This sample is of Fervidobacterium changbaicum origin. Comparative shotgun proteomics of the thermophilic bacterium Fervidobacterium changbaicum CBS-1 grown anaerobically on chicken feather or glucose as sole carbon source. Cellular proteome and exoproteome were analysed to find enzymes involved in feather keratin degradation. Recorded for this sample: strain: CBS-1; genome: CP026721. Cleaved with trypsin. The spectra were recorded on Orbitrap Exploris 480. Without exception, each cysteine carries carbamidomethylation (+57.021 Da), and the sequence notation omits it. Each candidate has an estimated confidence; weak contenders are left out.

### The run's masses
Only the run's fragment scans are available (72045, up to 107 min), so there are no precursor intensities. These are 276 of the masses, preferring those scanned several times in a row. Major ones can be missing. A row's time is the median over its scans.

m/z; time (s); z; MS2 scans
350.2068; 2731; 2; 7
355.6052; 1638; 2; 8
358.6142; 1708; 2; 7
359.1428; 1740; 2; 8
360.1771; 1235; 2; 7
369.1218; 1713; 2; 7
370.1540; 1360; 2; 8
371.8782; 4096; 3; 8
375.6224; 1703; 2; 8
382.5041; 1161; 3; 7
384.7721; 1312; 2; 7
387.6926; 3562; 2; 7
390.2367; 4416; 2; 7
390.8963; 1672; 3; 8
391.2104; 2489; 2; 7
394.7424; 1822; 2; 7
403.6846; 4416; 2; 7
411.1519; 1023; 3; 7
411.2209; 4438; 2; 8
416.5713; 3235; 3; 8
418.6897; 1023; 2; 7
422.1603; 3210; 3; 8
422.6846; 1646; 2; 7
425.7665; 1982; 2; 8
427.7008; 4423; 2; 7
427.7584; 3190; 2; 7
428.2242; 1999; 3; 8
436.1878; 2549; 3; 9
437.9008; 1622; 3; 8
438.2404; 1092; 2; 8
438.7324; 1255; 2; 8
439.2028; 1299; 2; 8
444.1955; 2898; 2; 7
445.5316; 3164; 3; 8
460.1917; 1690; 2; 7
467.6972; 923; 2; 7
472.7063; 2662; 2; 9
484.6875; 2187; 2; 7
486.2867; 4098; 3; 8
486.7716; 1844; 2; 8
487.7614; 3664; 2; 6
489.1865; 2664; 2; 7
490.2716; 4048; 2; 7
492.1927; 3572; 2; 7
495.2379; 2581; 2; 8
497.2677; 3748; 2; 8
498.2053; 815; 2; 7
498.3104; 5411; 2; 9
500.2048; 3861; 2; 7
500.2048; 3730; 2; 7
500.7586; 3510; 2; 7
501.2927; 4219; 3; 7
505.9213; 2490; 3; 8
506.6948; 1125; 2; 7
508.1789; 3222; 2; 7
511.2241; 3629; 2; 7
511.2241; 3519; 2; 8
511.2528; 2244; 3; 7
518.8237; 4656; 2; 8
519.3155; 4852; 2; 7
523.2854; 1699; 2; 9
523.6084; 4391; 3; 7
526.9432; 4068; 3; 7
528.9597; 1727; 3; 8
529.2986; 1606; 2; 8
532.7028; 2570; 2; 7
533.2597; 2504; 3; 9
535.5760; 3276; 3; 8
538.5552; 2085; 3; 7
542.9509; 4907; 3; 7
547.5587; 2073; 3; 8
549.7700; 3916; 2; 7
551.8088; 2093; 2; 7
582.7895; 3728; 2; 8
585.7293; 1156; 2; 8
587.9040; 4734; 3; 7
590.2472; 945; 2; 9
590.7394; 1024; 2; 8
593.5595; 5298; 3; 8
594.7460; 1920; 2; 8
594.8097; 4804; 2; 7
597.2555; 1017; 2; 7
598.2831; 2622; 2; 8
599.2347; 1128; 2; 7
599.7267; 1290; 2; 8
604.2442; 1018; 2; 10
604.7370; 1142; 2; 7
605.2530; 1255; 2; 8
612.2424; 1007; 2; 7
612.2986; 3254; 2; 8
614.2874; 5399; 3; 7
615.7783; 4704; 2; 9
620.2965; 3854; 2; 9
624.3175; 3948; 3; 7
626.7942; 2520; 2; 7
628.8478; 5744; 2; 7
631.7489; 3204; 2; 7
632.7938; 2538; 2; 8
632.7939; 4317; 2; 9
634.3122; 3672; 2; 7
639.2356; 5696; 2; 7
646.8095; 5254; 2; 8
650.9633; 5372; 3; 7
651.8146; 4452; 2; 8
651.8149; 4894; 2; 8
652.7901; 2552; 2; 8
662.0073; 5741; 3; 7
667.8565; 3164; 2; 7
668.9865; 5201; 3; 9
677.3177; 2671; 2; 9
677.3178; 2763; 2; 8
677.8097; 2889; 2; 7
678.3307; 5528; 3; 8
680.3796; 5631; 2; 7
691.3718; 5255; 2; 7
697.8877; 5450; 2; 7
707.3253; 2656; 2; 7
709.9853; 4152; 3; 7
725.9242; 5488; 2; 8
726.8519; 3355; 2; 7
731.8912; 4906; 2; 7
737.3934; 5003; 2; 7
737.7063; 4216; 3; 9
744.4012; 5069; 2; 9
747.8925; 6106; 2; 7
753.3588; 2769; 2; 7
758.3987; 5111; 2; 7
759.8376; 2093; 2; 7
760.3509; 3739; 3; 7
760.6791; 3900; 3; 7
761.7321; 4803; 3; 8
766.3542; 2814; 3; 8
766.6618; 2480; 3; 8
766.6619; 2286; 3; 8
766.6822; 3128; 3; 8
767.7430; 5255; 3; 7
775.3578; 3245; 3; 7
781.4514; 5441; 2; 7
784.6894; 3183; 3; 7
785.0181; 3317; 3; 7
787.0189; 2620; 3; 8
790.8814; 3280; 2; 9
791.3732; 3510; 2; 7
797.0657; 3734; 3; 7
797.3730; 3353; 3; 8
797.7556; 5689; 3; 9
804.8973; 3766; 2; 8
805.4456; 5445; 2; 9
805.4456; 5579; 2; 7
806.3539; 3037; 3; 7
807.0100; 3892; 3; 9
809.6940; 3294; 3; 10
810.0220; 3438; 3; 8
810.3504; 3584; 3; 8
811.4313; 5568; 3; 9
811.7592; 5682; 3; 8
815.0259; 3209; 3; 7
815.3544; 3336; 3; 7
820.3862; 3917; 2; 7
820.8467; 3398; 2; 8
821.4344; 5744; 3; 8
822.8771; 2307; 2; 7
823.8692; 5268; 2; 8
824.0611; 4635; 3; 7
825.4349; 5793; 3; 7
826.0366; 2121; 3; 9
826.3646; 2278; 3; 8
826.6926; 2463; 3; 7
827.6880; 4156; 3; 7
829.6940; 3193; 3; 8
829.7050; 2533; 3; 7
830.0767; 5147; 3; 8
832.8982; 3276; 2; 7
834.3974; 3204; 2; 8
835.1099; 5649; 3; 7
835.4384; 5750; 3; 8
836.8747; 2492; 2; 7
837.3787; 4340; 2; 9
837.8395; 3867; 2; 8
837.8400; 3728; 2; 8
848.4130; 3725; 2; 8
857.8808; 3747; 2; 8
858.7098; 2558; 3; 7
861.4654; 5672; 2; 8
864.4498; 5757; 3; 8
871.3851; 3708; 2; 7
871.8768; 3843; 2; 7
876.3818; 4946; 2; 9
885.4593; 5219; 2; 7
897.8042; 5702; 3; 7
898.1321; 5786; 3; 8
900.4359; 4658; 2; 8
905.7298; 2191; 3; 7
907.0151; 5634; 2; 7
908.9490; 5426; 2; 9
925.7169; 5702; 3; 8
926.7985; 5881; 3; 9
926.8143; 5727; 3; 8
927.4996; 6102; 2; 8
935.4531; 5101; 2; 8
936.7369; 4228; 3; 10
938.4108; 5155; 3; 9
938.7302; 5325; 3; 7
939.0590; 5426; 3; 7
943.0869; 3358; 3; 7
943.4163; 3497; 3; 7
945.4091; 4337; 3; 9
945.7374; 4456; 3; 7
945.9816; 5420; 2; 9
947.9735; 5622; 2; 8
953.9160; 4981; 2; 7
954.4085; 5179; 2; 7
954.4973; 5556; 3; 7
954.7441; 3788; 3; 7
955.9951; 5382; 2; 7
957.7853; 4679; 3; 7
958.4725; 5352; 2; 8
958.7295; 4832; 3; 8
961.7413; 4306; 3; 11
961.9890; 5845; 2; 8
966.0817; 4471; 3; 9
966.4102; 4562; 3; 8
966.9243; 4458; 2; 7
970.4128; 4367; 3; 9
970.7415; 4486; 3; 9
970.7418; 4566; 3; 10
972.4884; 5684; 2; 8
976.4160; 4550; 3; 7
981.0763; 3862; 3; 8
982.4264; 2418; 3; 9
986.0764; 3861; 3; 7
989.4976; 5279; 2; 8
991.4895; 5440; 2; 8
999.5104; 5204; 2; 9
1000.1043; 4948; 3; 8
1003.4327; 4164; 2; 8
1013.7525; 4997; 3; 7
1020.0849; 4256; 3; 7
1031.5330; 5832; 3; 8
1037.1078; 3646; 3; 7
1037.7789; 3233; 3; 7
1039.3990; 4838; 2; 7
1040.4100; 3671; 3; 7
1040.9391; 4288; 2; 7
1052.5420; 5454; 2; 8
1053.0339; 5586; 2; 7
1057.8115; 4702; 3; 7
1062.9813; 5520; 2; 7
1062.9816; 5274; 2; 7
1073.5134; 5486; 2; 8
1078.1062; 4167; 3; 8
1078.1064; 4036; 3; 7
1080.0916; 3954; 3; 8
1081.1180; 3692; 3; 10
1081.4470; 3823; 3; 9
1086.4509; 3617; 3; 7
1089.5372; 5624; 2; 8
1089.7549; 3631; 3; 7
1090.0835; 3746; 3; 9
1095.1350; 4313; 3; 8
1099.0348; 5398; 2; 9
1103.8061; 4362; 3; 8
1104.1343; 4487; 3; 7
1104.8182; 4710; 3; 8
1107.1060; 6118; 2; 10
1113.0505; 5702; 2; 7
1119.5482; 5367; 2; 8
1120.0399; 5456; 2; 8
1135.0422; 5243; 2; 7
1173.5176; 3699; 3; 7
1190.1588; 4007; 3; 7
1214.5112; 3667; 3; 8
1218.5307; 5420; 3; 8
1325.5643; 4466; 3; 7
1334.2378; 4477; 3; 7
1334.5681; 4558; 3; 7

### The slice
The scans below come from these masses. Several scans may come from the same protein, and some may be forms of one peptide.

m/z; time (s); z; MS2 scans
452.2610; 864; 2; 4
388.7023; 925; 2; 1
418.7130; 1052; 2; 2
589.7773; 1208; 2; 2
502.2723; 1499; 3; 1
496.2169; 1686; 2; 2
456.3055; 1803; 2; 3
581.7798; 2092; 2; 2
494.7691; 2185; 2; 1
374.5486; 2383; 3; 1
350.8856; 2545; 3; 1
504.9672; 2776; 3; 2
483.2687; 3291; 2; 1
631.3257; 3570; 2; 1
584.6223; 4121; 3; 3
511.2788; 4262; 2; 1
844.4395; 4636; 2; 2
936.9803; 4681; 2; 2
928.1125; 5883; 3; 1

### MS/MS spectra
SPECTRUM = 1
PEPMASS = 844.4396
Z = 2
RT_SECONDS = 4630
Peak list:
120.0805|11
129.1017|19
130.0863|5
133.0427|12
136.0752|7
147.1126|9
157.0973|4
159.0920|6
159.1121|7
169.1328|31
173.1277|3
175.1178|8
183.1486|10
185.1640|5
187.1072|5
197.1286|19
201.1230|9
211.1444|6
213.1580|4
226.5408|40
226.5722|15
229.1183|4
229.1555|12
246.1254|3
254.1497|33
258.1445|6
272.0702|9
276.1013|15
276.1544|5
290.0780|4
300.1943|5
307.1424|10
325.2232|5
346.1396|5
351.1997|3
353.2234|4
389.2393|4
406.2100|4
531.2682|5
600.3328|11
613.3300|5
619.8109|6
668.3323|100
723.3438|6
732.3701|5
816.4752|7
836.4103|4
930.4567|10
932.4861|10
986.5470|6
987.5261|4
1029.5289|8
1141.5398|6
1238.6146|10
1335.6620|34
What it could be:
1. GVPVPPGFTISTEVCK	99%
Peak annotations: 120.08 (imm(F)); 129.10 (a2); 130.09 (y1-NH3); 133.04 (imm(C(cam))); 147.11 (y1); 157.10 (b2); 169.13 (int. VP-CO); 173.13 (int. IS-CO); 197.13 (int. VP); 201.12 (int. IS); 229.12 (int. EV); 254.15 (b3); 307.14 (y2); 325.22 (a4); 351.20 (int. VPPG); 353.22 (b4); 406.21 (y3); 613.33 (int. PPGFTI); 619.81 (y11++); 668.33 (y12++); 723.34 (y6); 836.41 (y7); 1141.54 (y10); 1238.61 (y11); 1335.66 (y12)

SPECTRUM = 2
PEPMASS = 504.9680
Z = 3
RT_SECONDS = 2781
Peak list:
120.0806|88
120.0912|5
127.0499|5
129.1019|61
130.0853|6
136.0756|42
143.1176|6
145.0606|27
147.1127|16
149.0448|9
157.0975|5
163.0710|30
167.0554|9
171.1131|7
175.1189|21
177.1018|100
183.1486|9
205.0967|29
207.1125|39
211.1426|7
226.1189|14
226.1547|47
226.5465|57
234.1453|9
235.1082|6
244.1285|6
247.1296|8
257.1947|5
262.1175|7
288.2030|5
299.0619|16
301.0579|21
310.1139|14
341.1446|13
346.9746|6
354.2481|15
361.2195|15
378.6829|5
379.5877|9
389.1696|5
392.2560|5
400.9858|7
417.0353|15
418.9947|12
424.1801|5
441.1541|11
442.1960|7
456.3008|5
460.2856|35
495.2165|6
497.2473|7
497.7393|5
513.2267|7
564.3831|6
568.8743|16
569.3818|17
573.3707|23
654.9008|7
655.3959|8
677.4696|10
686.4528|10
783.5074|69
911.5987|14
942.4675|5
What it could be:
1. GFGDPKKPLLVSVR	99%
Peak annotations: 120.08 (imm(F)); 175.12 (y1); 177.10 (a2); 205.10 (b2); 262.12 (b3); 354.25 (int. PKK); 361.22 (y3); 392.26 (y7++); 456.30 (y8++); 460.29 (y4); 564.38 (int. PKKPL); 568.87 (y10++); 573.37 (y5); 654.90 (y12++); 677.47 (int. PKKPLL); 686.45 (y6); 783.51 (y7); 911.60 (y8)

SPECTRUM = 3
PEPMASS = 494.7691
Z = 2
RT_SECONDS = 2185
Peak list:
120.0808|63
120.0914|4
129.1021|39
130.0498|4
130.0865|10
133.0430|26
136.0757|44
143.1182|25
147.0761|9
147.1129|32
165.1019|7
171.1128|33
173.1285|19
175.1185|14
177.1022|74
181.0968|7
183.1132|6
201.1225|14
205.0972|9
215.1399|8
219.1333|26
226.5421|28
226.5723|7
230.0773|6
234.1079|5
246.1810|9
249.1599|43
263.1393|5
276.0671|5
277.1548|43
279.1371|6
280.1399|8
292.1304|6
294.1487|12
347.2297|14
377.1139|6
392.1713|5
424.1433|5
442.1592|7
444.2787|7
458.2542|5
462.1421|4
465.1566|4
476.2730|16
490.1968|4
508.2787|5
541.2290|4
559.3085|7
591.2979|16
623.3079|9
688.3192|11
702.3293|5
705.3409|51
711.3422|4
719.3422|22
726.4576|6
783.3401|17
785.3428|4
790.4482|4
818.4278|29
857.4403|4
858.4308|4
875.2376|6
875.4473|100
What it could be:
1. LGLNDETVK	99%
Peak annotations: 129.10 (y1-H2O); 130.09 (y1-NH3); 143.12 (a2); 147.11 (y1); 171.11 (b2); 246.18 (y2); 347.23 (y3); 476.27 (y4); 591.30 (y5); 688.32 (y6-NH3); 705.34 (y6); 818.43 (y7); 857.44 (y8-H2O); 875.45 (y8)

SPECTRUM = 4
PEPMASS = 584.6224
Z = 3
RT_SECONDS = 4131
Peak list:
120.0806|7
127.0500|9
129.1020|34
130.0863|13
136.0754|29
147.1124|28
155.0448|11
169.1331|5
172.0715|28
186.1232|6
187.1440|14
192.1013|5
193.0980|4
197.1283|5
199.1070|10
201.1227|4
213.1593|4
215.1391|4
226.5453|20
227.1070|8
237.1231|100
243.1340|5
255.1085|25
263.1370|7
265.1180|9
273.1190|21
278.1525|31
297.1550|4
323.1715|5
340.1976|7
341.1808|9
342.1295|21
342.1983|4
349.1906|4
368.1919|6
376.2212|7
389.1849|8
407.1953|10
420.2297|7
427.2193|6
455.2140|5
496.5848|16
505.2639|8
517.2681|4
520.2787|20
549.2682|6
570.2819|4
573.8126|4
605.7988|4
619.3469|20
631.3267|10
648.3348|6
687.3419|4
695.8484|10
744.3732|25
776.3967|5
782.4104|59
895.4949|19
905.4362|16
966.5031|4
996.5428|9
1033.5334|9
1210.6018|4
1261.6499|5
What it could be:
1. TYPEDLKEQVEAAMK	99%
Peak annotations: 129.10 (y1-H2O); 130.09 (y1-NH3); 136.08 (imm(Y)); 147.11 (y1); 237.12 (a2); 265.12 (b2); 278.15 (y2); 342.13 (int. PED); 349.19 (y3); 420.23 (y4); 455.21 (int. PEDL); 496.58 (y13+++); 517.27 (y9++); 549.27 (y5); 573.81 (y10++); 631.33 (y11++); 648.33 (y6); 687.34 (y12-NH3++); 695.85 (y12++); 744.37 (y13++); 776.40 (y7); 905.44 (y8); 1033.53 (y9); 1261.65 (y11)

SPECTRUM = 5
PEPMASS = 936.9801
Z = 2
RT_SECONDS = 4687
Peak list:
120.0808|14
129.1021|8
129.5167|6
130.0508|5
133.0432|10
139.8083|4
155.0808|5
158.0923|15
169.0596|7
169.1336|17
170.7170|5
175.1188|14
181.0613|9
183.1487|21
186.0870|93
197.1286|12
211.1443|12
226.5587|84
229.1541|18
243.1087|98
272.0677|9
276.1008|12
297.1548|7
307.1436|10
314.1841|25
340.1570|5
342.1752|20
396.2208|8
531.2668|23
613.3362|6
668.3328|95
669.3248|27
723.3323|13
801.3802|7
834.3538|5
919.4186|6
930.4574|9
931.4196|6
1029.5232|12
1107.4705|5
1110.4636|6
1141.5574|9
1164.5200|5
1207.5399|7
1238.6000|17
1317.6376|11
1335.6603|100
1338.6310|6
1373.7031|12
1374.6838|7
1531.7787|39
Relative to scan 1, this peptide measures about 185.08 Da heavier. The peaks in common include scan 1's y2, y6, y10, y11, y12 and y12++. Moved by the same mass: that scan's b2 to 342.18 (b4 here).
What it could be:
1. NAGVPVPPGFTISTEVCK	90%
Peak annotations: 120.08 (imm(F)); 129.10 (y1-H2O); 133.04 (imm(C(cam))); 155.08 (int. PG); 158.09 (a2); 169.06 (b2-NH3); 169.13 (int. VP-CO); 186.09 (b2); 197.13 (int. VP); 243.11 (b3); 307.14 (y2); 314.18 (a4); 342.18 (b4); 613.34 (int. PPGFTI); 668.33 (y12++); 723.33 (y6); 1141.56 (y10); 1238.60 (y11); 1317.64 (y12-H2O); 1335.66 (y12); 1531.78 (y14)

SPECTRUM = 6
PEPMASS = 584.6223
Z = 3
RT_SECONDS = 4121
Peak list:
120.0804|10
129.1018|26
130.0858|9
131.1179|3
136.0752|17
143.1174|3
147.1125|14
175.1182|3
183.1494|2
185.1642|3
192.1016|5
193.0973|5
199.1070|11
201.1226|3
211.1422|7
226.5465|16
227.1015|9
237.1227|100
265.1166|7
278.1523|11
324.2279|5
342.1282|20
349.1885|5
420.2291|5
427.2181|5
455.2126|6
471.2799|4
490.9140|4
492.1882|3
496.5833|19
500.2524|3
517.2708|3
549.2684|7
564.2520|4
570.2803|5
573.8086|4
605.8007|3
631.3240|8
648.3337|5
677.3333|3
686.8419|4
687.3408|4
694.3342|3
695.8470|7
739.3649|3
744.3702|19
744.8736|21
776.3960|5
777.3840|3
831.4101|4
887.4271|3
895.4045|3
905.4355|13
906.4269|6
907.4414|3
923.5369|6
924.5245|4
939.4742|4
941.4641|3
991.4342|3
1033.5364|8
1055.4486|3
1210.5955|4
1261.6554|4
The same precursor as scan 4 and at about the same time. Recurring here: that scan's y9, y9++, y10++, y11, y11++, y12++, y13++ and y13+++.
What it could be:
1. TYPEDLKEQVEAAMK	99%
Peak annotations: 129.10 (y1-H2O); 130.09 (y1-NH3); 136.08 (imm(Y)); 147.11 (y1); 199.11 (int. PE-CO); 227.10 (int. PE); 237.12 (a2); 265.12 (b2); 278.15 (y2); 342.13 (int. PED); 349.19 (y3); 420.23 (y4); 455.21 (int. PEDL); 496.58 (y13+++); 517.27 (y9++); 549.27 (y5); 573.81 (y10++); 631.32 (y11++); 648.33 (y6); 686.84 (y12-H2O++); 687.34 (y12-NH3++); 695.85 (y12++); 744.37 (y13++); 744.87 (y13++ isotope); 776.40 (y7); 887.43 (y8-H2O); 905.44 (y8); 1033.54 (y9); 1261.66 (y11)

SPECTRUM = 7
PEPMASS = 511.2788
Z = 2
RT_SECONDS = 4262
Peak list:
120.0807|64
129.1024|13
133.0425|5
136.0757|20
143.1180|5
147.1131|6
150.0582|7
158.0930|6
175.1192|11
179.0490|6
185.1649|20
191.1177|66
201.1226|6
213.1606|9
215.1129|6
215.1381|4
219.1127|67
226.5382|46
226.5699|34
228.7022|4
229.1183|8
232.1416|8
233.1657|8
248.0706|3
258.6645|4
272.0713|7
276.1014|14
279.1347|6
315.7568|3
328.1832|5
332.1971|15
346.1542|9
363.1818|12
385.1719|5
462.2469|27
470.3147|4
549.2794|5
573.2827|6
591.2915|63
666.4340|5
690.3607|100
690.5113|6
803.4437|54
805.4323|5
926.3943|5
What it could be:
1. AFIVEVMGR	99%
Peak annotations: 120.08 (imm(F)); 158.09 (y1-NH3); 175.12 (y1); 185.16 (int. IV-CO); 191.12 (a2); 201.12 (int. VE-CO); 213.16 (int. IV); 215.11 (y2-NH3); 219.11 (b2); 229.12 (int. VE); 232.14 (y2); 332.20 (b3); 346.15 (y3-NH3); 363.18 (y3); 462.25 (y4); 573.28 (y5-H2O); 591.29 (y5); 690.36 (y6); 803.44 (y7)

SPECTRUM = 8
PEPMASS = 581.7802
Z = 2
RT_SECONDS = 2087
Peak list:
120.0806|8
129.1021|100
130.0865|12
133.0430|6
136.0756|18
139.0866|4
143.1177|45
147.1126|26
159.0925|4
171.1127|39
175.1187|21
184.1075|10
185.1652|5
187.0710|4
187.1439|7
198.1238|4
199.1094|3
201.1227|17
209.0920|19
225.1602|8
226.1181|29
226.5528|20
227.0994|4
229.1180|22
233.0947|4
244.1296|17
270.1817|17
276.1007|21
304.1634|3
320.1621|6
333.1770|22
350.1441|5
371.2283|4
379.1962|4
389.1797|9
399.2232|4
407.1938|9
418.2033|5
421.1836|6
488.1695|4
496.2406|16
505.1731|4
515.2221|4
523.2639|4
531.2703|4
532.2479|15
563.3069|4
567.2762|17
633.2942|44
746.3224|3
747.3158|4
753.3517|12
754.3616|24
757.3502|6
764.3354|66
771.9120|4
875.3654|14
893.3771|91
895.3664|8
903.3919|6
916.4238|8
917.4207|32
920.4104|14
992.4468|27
What it could be:
1. GLVEMTNNER	99%
Peak annotations: 143.12 (a2); 171.11 (b2); 175.12 (y1); 270.18 (b3); 304.16 (y2); 371.23 (a4); 399.22 (b4); 418.20 (y3); 515.22 (y4-NH3); 532.25 (y4); 633.29 (y5); 746.32 (y6-H2O); 747.32 (y6-NH3); 764.34 (y6); 875.37 (y7-H2O); 893.38 (y7); 992.45 (y8)

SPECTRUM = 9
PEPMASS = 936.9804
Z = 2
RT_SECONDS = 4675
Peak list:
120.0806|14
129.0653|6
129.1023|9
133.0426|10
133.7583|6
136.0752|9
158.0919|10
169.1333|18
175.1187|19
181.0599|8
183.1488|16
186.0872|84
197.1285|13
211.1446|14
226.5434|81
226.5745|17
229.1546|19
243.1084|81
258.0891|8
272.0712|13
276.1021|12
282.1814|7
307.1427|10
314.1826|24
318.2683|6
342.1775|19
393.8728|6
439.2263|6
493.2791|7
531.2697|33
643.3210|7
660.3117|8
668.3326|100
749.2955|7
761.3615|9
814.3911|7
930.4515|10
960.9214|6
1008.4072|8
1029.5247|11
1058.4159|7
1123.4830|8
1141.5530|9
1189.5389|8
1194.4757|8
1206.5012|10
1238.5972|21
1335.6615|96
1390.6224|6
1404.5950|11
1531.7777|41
Same precursor as scan 5 and at about the same time. Recurring here: scan 5's b3, b4, y2, y10, y11, y12, y12++ and y14.
What it could be:
1. NAGVPVPPGFTISTEVCK	90%
Peak annotations: 120.08 (imm(F)); 129.07 (int. AG); 129.10 (y1-H2O); 133.04 (imm(C(cam))); 158.09 (a2); 169.13 (int. VP-CO); 186.09 (b2); 197.13 (int. VP); 243.11 (b3); 307.14 (y2); 314.18 (a4); 342.18 (b4); 439.23 (b5); 668.33 (y12++); 1141.55 (y10); 1238.60 (y11); 1335.66 (y12); 1531.78 (y14)

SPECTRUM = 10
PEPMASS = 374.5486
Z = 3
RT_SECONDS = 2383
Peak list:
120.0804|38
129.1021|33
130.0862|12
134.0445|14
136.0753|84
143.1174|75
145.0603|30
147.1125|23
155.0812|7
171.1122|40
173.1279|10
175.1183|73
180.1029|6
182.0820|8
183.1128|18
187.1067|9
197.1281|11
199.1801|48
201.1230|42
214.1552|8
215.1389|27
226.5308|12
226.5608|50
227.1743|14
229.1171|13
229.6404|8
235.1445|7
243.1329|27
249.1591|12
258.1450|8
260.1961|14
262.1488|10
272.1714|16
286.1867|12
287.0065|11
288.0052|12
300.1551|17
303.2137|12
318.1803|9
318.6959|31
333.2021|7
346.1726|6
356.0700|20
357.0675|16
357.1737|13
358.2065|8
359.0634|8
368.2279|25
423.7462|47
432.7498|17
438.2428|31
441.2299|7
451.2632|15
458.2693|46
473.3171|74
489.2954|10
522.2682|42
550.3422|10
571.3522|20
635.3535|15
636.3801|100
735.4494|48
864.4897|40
What it could be:
1. SGLEVYGIKR	99%
Peak annotations: 136.08 (imm(Y)); 145.06 (b2); 175.12 (y1); 258.15 (b3); 286.19 (y2-NH3); 300.16 (int. GLE); 303.21 (y2); 318.70 (y5++); 368.23 (y6++); 423.75 (y7-H2O++); 432.75 (y7++); 473.32 (y4); 489.30 (y8++); 636.38 (y5); 735.45 (y6); 864.49 (y7)

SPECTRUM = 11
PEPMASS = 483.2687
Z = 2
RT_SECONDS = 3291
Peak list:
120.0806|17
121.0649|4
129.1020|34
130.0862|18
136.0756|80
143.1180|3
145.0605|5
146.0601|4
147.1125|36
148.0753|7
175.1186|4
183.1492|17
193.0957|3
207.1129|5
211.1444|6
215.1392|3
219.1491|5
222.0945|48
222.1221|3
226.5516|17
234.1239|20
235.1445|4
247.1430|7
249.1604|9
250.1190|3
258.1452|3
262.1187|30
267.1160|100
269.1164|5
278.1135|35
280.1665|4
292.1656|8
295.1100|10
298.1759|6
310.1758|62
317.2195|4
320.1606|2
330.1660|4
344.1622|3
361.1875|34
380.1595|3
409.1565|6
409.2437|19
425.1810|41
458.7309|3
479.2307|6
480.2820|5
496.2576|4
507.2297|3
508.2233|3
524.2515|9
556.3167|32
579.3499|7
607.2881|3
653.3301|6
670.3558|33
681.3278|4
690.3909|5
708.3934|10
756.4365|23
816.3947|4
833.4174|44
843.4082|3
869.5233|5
Relative to scan 10, the neutral mass is about 156.10 Da lighter. Shared peaks include scan 10's b2 and b3. Moved by the same mass: scan 10's y2 to 147.11 (y1 here), y4 to 317.22 (y3 here), y5 to 480.28 (y4 here), y6 to 579.35 (y5 here), y7 to 708.39 (y6 here).
What it could be:
1. SGLEVYGIK	99%
Peak annotations: 129.10 (y1-H2O); 130.09 (y1-NH3); 136.08 (imm(Y)); 145.06 (b2); 147.11 (y1); 258.15 (b3); 317.22 (y3); 480.28 (y4); 579.35 (y5); 708.39 (y6)
Probably mixed in: MYNFVYK/2 at m/z 482.73, with 295.11 (b2); 310.18 (y2); 409.16 (b3); 409.24 (y3); 556.32 (y4); 670.36 (y5); 833.42 (y6)

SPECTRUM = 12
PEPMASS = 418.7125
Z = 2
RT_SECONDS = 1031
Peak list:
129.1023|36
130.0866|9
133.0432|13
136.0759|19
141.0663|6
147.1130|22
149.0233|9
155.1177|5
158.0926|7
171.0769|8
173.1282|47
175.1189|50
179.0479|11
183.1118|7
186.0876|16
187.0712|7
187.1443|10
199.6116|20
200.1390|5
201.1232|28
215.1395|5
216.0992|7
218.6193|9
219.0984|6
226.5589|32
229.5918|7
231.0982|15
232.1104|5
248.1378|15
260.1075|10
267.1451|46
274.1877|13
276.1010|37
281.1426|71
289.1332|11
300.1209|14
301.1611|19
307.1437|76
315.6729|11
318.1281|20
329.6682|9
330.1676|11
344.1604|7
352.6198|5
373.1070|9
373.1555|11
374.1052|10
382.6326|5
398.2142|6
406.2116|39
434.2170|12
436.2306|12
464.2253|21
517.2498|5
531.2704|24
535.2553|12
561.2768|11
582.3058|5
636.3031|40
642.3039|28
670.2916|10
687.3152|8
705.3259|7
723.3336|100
Against scan 1, the neutral mass is about 851.45 Da lighter. Shared peaks include scan 1's y1, y2, y3 and y6.
What it could be:
1. ISTEVCK	99%
Peak annotations: 129.10 (y1-H2O); 130.09 (y1-NH3); 133.04 (imm(C(cam))); 147.11 (y1); 173.13 (a2); 183.11 (b2-H2O); 201.12 (b2); 289.13 (y2-H2O); 300.12 (int. STE-H2O); 307.14 (y2); 318.13 (int. STE); 330.17 (int. TEV); 406.21 (y3); 517.25 (y4-H2O); 535.26 (y4); 636.30 (y5); 705.33 (y6-H2O); 723.33 (y6)

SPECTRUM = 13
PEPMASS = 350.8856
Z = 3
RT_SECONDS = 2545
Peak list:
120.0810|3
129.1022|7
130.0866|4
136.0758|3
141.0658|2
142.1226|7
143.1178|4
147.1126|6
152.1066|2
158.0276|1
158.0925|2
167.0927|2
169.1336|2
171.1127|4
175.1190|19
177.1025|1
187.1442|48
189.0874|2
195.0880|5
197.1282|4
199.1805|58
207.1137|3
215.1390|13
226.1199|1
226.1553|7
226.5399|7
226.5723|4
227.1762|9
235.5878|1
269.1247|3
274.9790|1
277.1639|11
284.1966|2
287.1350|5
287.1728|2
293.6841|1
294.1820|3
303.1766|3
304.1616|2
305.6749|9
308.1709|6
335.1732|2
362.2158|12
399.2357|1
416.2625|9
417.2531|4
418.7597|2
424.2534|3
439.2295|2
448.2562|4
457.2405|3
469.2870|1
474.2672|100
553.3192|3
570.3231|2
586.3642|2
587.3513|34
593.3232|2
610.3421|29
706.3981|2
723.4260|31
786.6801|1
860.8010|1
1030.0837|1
What it could be:
1. ITILGHIQR	99%
Peak annotations: 158.09 (y1-NH3); 175.12 (y1); 187.14 (a2); 197.13 (b2-H2O); 215.14 (b2); 277.16 (y4++); 284.20 (int. ILG); 303.18 (y2); 305.67 (y5++); 308.17 (int. LGH); 362.22 (y6++); 399.24 (y3-NH3); 416.26 (y3); 418.76 (y7++); 469.29 (y8++); 553.32 (y4); 610.34 (y5); 706.40 (y6-NH3); 723.43 (y6)

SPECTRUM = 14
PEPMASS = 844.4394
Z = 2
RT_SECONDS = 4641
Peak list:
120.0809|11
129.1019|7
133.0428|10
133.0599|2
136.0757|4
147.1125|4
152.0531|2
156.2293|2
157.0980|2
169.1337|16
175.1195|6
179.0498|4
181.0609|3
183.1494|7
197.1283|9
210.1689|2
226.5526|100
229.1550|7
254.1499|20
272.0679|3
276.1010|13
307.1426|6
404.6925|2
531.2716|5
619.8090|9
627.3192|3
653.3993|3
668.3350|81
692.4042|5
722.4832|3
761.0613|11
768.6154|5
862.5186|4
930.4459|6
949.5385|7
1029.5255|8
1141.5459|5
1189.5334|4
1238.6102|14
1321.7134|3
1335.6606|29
Same precursor as scan 1 and at about the same time. Shared peaks include that scan's b3, y1, y2, y10, y11, y11++, y12 and y12++.
What it could be:
1. GVPVPPGFTISTEVCK	90%
Peak annotations: 120.08 (imm(F)); 129.10 (a2); 133.04 (imm(C(cam))); 147.11 (y1); 157.10 (b2); 169.13 (int. VP-CO); 197.13 (int. VP); 254.15 (b3); 307.14 (y2); 619.81 (y11++); 668.34 (y12++); 1141.55 (y10); 1238.61 (y11); 1335.66 (y12)

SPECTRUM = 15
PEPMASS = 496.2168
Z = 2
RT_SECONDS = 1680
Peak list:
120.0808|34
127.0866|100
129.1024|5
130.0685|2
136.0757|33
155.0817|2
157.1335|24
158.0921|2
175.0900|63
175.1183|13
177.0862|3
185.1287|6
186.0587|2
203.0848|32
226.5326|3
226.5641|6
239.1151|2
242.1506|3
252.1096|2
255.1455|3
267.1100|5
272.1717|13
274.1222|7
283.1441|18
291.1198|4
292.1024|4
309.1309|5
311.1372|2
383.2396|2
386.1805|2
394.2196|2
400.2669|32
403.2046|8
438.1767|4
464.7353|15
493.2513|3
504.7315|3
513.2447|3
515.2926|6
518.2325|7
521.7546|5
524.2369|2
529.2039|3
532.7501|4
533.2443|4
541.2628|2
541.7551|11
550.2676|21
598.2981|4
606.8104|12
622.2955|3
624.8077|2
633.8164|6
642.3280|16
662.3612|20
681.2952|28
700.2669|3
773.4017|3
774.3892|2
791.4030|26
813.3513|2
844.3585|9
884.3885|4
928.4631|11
What it could be:
1. FYYDNNR	98%
Peak annotations: 120.08 (imm(F)); 136.08 (imm(Y)); 158.09 (y1-NH3); 175.12 (y1); 283.14 (a2); 311.14 (b2); 386.18 (y3-NH3); 403.20 (y3); 518.23 (y4); 681.30 (y5); 844.36 (y6)

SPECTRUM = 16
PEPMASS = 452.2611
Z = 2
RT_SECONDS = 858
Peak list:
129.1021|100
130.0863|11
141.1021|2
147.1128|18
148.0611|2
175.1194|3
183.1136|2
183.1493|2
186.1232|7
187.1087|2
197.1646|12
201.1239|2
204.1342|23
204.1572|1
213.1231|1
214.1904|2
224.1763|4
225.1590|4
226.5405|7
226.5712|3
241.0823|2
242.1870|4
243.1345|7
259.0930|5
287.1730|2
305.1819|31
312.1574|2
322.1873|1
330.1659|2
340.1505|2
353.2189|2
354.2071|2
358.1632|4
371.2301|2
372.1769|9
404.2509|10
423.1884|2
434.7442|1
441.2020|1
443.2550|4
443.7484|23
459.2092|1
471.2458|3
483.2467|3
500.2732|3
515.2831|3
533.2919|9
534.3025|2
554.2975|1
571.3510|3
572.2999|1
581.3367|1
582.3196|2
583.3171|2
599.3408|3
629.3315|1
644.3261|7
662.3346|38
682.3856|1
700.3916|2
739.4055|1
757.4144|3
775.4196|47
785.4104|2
What it could be:
1. KLEEVTGK	99%
Peak annotations: 129.10 (y1-H2O); 130.09 (y1-NH3); 147.11 (y1); 183.11 (int. VT-H2O); 186.12 (y2-H2O); 187.11 (y2-NH3); 201.12 (int. VT); 204.13 (y2); 214.19 (a2); 224.18 (b2-H2O); 225.16 (b2-NH3); 241.08 (int. EE-H2O); 242.19 (b2); 243.13 (int. LE); 259.09 (int. EE); 287.17 (y3-H2O); 305.18 (y3); 312.16 (int. EVT-H2O); 330.17 (int. EVT); 340.15 (int. EEV-H2O); 353.22 (b3-H2O); 354.21 (b3-NH3); 358.16 (int. EEV); 371.23 (b3); 372.18 (int. LEE); 404.25 (y4); 443.26 (precursor-H2O++); 443.75 (precursor-NH3++); 459.21 (int. EEVT); 471.25 (int. LEEV); 483.25 (b4-NH3); 500.27 (b4); 515.28 (y5-H2O); 533.29 (y5); 581.34 (b5-H2O); 582.32 (b5-NH3); 599.34 (b5); 644.33 (y6-H2O); 662.33 (y6); 682.39 (b6-H2O); 700.39 (b6); 739.41 (b7-H2O); 757.41 (b7); 775.42 (y7)

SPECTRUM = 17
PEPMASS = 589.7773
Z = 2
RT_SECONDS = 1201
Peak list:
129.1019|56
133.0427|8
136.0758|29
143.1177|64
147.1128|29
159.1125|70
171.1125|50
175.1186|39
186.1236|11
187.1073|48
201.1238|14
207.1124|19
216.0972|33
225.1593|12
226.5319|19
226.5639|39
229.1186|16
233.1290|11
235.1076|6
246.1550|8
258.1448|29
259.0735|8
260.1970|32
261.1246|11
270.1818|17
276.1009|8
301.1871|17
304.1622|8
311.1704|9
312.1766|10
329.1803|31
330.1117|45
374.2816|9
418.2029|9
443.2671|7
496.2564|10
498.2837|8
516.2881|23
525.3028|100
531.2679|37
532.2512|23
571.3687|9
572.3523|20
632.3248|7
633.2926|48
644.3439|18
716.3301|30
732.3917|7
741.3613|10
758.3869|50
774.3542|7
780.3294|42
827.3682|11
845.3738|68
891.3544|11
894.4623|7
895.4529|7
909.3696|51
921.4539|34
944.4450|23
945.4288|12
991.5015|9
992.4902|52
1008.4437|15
Against scan 8, the neutral mass is about 15.99 Da heavier. Shared peaks include that scan's b2, b3, y1, y2, y3, y4 and y5. Moved by the same mass: that scan's y6 to 780.33, y7 to 909.37, y8 to 1008.44.
What it could be:
1. GLVEM(ox)TNNER	99%
Peak annotations: 143.12 (a2); 171.11 (b2); 175.12 (y1); 270.18 (b3); 304.16 (y2); 418.20 (y3); 532.25 (y4); 633.29 (y5); 716.33 (y6-CH4SO); 780.33 (y6); 845.37 (y7-CH4SO); 891.35 (y7-H2O); 909.37 (y7); 944.45 (y8-CH4SO); 1008.44 (y8)

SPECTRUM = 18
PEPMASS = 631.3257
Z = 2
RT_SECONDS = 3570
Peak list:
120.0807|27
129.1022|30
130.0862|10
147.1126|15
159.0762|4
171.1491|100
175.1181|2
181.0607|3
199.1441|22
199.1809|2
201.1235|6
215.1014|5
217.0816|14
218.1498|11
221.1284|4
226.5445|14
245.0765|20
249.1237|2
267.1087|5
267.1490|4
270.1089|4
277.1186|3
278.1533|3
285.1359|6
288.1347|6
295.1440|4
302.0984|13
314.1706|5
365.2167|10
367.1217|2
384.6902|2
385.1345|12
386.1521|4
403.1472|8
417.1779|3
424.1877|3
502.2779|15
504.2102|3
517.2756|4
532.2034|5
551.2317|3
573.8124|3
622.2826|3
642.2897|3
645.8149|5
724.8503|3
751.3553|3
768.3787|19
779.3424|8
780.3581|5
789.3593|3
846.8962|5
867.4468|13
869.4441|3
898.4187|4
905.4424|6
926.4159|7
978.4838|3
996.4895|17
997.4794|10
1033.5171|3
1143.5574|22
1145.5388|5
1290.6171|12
Compared with scan 6, the neutral mass is about 490.21 Da lighter. Shared peaks include scan 6's y1, y2, y8, y9++ and y10++.
What it could be:
1. DLKEQVEAAMK	85%
Peak annotations: 129.10 (y1-H2O); 130.09 (y1-NH3); 147.11 (y1); 201.12 (a2); 278.15 (y2); 517.28 (y9++); 573.81 (y10++); 905.44 (y8)

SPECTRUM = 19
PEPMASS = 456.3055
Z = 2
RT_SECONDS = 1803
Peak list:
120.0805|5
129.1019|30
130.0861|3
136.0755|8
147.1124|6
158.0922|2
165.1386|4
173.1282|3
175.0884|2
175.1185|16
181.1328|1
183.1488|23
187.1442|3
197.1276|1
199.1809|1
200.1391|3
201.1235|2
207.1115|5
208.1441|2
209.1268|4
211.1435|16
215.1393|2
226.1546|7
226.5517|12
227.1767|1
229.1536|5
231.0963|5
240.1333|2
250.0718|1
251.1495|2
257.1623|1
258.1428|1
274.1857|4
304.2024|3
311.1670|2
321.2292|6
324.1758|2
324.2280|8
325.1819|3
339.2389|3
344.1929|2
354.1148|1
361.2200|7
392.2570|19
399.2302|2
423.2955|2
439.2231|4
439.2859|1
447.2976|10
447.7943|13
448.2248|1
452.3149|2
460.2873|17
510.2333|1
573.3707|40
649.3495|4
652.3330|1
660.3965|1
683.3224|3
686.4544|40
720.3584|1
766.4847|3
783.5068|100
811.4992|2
Against scan 2, this peptide measures about 601.29 Da lighter. The peaks in common include scan 2's y1, y3, y4, y5, y6, y7 and y7++.
What it could be:
1. KPLLVSVR	99%
Peak annotations: 158.09 (y1-NH3); 175.12 (y1); 183.15 (int. PL-CO); 199.18 (int. LL-CO); 208.14 (b2-H2O); 209.13 (b2-NH3); 211.14 (int. PL); 226.15 (b2); 227.18 (int. LL); 257.16 (y2-NH3); 274.19 (y2); 321.23 (b3-H2O); 324.23 (int. PLL); 339.24 (b3); 344.19 (y3-NH3); 361.22 (y3); 392.26 (y7++); 423.30 (int. PLLV); 447.30 (precursor-H2O++); 447.79 (precursor-NH3++); 460.29 (y4); 573.37 (y5); 686.45 (y6); 766.48 (y7-NH3); 783.51 (y7)

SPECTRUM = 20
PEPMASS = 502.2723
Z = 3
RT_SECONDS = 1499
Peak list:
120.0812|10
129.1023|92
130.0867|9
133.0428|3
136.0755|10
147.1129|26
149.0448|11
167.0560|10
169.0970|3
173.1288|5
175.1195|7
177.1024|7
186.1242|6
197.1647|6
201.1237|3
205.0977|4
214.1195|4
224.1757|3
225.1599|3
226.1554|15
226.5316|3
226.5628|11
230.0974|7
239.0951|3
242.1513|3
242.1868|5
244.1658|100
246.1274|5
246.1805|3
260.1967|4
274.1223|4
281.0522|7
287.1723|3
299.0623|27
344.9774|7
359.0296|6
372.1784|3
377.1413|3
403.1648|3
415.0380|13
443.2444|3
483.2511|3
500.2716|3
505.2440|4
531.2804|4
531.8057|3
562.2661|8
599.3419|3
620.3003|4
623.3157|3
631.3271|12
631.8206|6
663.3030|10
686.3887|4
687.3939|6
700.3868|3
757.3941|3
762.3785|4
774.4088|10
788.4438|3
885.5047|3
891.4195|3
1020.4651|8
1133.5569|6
Against scan 16, this peptide measures about 601.29 Da heavier. The peaks in common include scan 16's b2, b4, b5, b6 and y1.
What it could be:
1. KLEEVTGKGFGDPK	99%
Peak annotations: 120.08 (imm(F)); 129.10 (y1-H2O); 130.09 (y1-NH3); 147.11 (y1); 224.18 (b2-H2O); 225.16 (b2-NH3); 226.16 (y2-H2O); 242.19 (b2); 244.17 (y2); 287.17 (int. TGK); 372.18 (int. LEE); 483.25 (b4-NH3); 500.27 (b4); 599.34 (b5); 620.30 (y6); 623.32 (y12-H2O++); 631.33 (b12++); 700.39 (b6); 885.50 (b8)

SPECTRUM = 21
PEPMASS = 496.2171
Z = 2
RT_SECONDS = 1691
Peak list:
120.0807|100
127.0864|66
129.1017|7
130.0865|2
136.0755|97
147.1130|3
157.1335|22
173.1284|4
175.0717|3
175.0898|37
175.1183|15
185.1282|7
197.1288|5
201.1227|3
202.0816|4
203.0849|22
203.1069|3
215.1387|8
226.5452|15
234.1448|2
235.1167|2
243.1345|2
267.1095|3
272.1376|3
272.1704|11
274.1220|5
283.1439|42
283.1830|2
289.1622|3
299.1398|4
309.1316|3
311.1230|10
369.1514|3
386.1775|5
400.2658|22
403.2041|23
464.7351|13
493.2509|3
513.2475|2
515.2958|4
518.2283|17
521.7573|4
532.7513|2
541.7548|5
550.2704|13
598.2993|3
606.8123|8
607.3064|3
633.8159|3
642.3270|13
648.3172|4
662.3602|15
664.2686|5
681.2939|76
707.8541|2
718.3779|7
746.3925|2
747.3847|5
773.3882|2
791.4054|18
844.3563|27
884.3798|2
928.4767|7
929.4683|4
Same precursor as scan 15 and at about the same time. Recurring here: that scan's y1, y3, y4, y5 and y6.
What it could be:
1. FYYDNNR	99%
Peak annotations: 120.08 (imm(F)); 136.08 (imm(Y)); 175.12 (y1); 272.14 (y2-NH3); 283.14 (a2); 289.16 (y2); 386.18 (y3-NH3); 403.20 (y3); 518.23 (y4); 664.27 (y5-NH3); 681.29 (y5); 844.36 (y6)

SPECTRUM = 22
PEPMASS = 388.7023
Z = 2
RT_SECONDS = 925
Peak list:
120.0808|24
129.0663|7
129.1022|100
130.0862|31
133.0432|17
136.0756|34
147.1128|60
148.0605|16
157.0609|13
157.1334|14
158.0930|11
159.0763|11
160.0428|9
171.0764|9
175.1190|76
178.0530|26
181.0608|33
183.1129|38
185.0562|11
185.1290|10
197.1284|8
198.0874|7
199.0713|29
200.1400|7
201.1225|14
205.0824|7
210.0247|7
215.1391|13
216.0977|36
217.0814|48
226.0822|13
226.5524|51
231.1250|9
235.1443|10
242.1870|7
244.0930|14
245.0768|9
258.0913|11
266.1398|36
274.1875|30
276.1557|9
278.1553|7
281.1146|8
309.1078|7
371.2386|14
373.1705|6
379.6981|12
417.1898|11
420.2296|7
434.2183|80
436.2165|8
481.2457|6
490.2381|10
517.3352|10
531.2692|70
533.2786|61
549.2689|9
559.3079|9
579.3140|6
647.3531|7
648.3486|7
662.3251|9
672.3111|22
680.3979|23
Compared with scan 6, this peptide measures about 975.46 Da lighter. Shared peaks include that scan's y1, y2, y4, y5 and y6.
What it could be:
1. QVEAAMK	98%
Peak annotations: 129.10 (y1-H2O); 130.09 (y1-NH3); 147.11 (y1); 200.14 (a2); 278.16 (y2); 379.70 (precursor-H2O++); 420.23 (y4); 481.25 (b5-H2O); 531.27 (y5-H2O); 549.27 (y5); 648.35 (y6)

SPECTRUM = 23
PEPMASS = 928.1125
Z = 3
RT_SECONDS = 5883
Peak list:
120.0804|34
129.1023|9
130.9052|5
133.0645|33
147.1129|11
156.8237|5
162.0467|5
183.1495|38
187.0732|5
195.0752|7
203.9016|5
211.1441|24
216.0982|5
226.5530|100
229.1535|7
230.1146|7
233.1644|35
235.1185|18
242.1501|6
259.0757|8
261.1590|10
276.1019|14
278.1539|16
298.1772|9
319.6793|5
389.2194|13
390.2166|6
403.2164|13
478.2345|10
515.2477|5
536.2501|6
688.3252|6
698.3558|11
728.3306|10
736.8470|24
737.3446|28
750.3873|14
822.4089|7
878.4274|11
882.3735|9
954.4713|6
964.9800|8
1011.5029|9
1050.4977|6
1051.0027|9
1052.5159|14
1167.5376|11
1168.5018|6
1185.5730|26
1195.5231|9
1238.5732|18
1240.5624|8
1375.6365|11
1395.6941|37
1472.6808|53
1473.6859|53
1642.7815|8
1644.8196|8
What it could be:
1. FLQM(ox)FGDTALGIPHADFENALAEMK	99%
Peak annotations: 120.08 (imm(F)); 129.10 (y1-H2O); 147.11 (y1); 233.16 (a2); 242.15 (int. ALG); 261.16 (b2); 278.15 (y2); 389.22 (b3); 478.23 (y4); 536.25 (b4); 688.33 (y12++); 728.33 (y13-NH3++); 736.85 (y13++); 737.34 (y13++ isotope); 878.43 (y16++); 1050.50 (y20++); 1051.00 (y20++ isotope); 1052.52 (y9); 1167.54 (y10); 1238.57 (y11); 1375.64 (y12); 1472.68 (y13); 1473.69 (y13 isotope); 1642.78 (y15)

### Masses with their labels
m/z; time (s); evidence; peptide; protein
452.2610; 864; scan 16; KLEEVTGK; Pyruvate, phosphate dikinase (A0ABX5QQD2)
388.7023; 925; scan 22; QVEAAMK; Pyruvate, phosphate dikinase (A0ABX5QQD2)
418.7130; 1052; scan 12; ISTEVCK; Pyruvate, phosphate dikinase (A0ABX5QQD2)
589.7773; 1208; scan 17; GLVEM(ox)TNNER; Pyruvate, phosphate dikinase (A0ABX5QQD2)
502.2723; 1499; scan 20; KLEEVTGKGFGDPK; Pyruvate, phosphate dikinase (A0ABX5QQD2)
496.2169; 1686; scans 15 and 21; FYYDNNR; Pyruvate, phosphate dikinase (A0ABX5QQD2)
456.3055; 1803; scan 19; KPLLVSVR; Pyruvate, phosphate dikinase (A0ABX5QQD2)
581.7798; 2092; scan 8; GLVEMTNNER; Pyruvate, phosphate dikinase (A0ABX5QQD2)
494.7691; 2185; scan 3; LGLNDETVK; Pyruvate, phosphate dikinase (A0ABX5QQD2)
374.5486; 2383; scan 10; SGLEVYGIKR; pfkA
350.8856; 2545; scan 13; ITILGHIQR; pfkA
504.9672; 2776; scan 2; GFGDPKKPLLVSVR; Pyruvate, phosphate dikinase (A0ABX5QQD2)
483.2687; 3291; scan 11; SGLEVYGIK; pfkA
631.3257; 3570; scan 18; DLKEQVEAAMK; Pyruvate, phosphate dikinase (A0ABX5QQD2)
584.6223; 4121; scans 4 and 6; TYPEDLKEQVEAAMK; Pyruvate, phosphate dikinase (A0ABX5QQD2)
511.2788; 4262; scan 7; AFIVEVMGR; pfkA
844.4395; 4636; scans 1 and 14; GVPVPPGFTISTEVCK; Pyruvate, phosphate dikinase (A0ABX5QQD2)
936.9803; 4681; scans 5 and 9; NAGVPVPPGFTISTEVCK; Pyruvate, phosphate dikinase (A0ABX5QQD2)
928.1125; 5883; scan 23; FLQM(ox)FGDTALGIPHADFENALAEMK; Pyruvate, phosphate dikinase (A0ABX5QQD2)

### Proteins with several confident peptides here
- Scans 1, 2, 3, 4, 5, 6, 8, 9, 12, 14, 15, 16, 17, 18, 19, 20, 21, 22 and 23: 14 peptides of Pyruvate, phosphate dikinase (CBS1_01605, A0ABX5QQD2). These scans cover residues 36-97, 114-132 and 141-165 of its 881 residues.
- Scans 7, 10, 11 and 13: 4 peptides of ATP-dependent 6-phosphofructokinase (pfkA, A0ABX5QTH5). These scans cover residues 30-39, 164-172 and 245-253 of its 319 residues.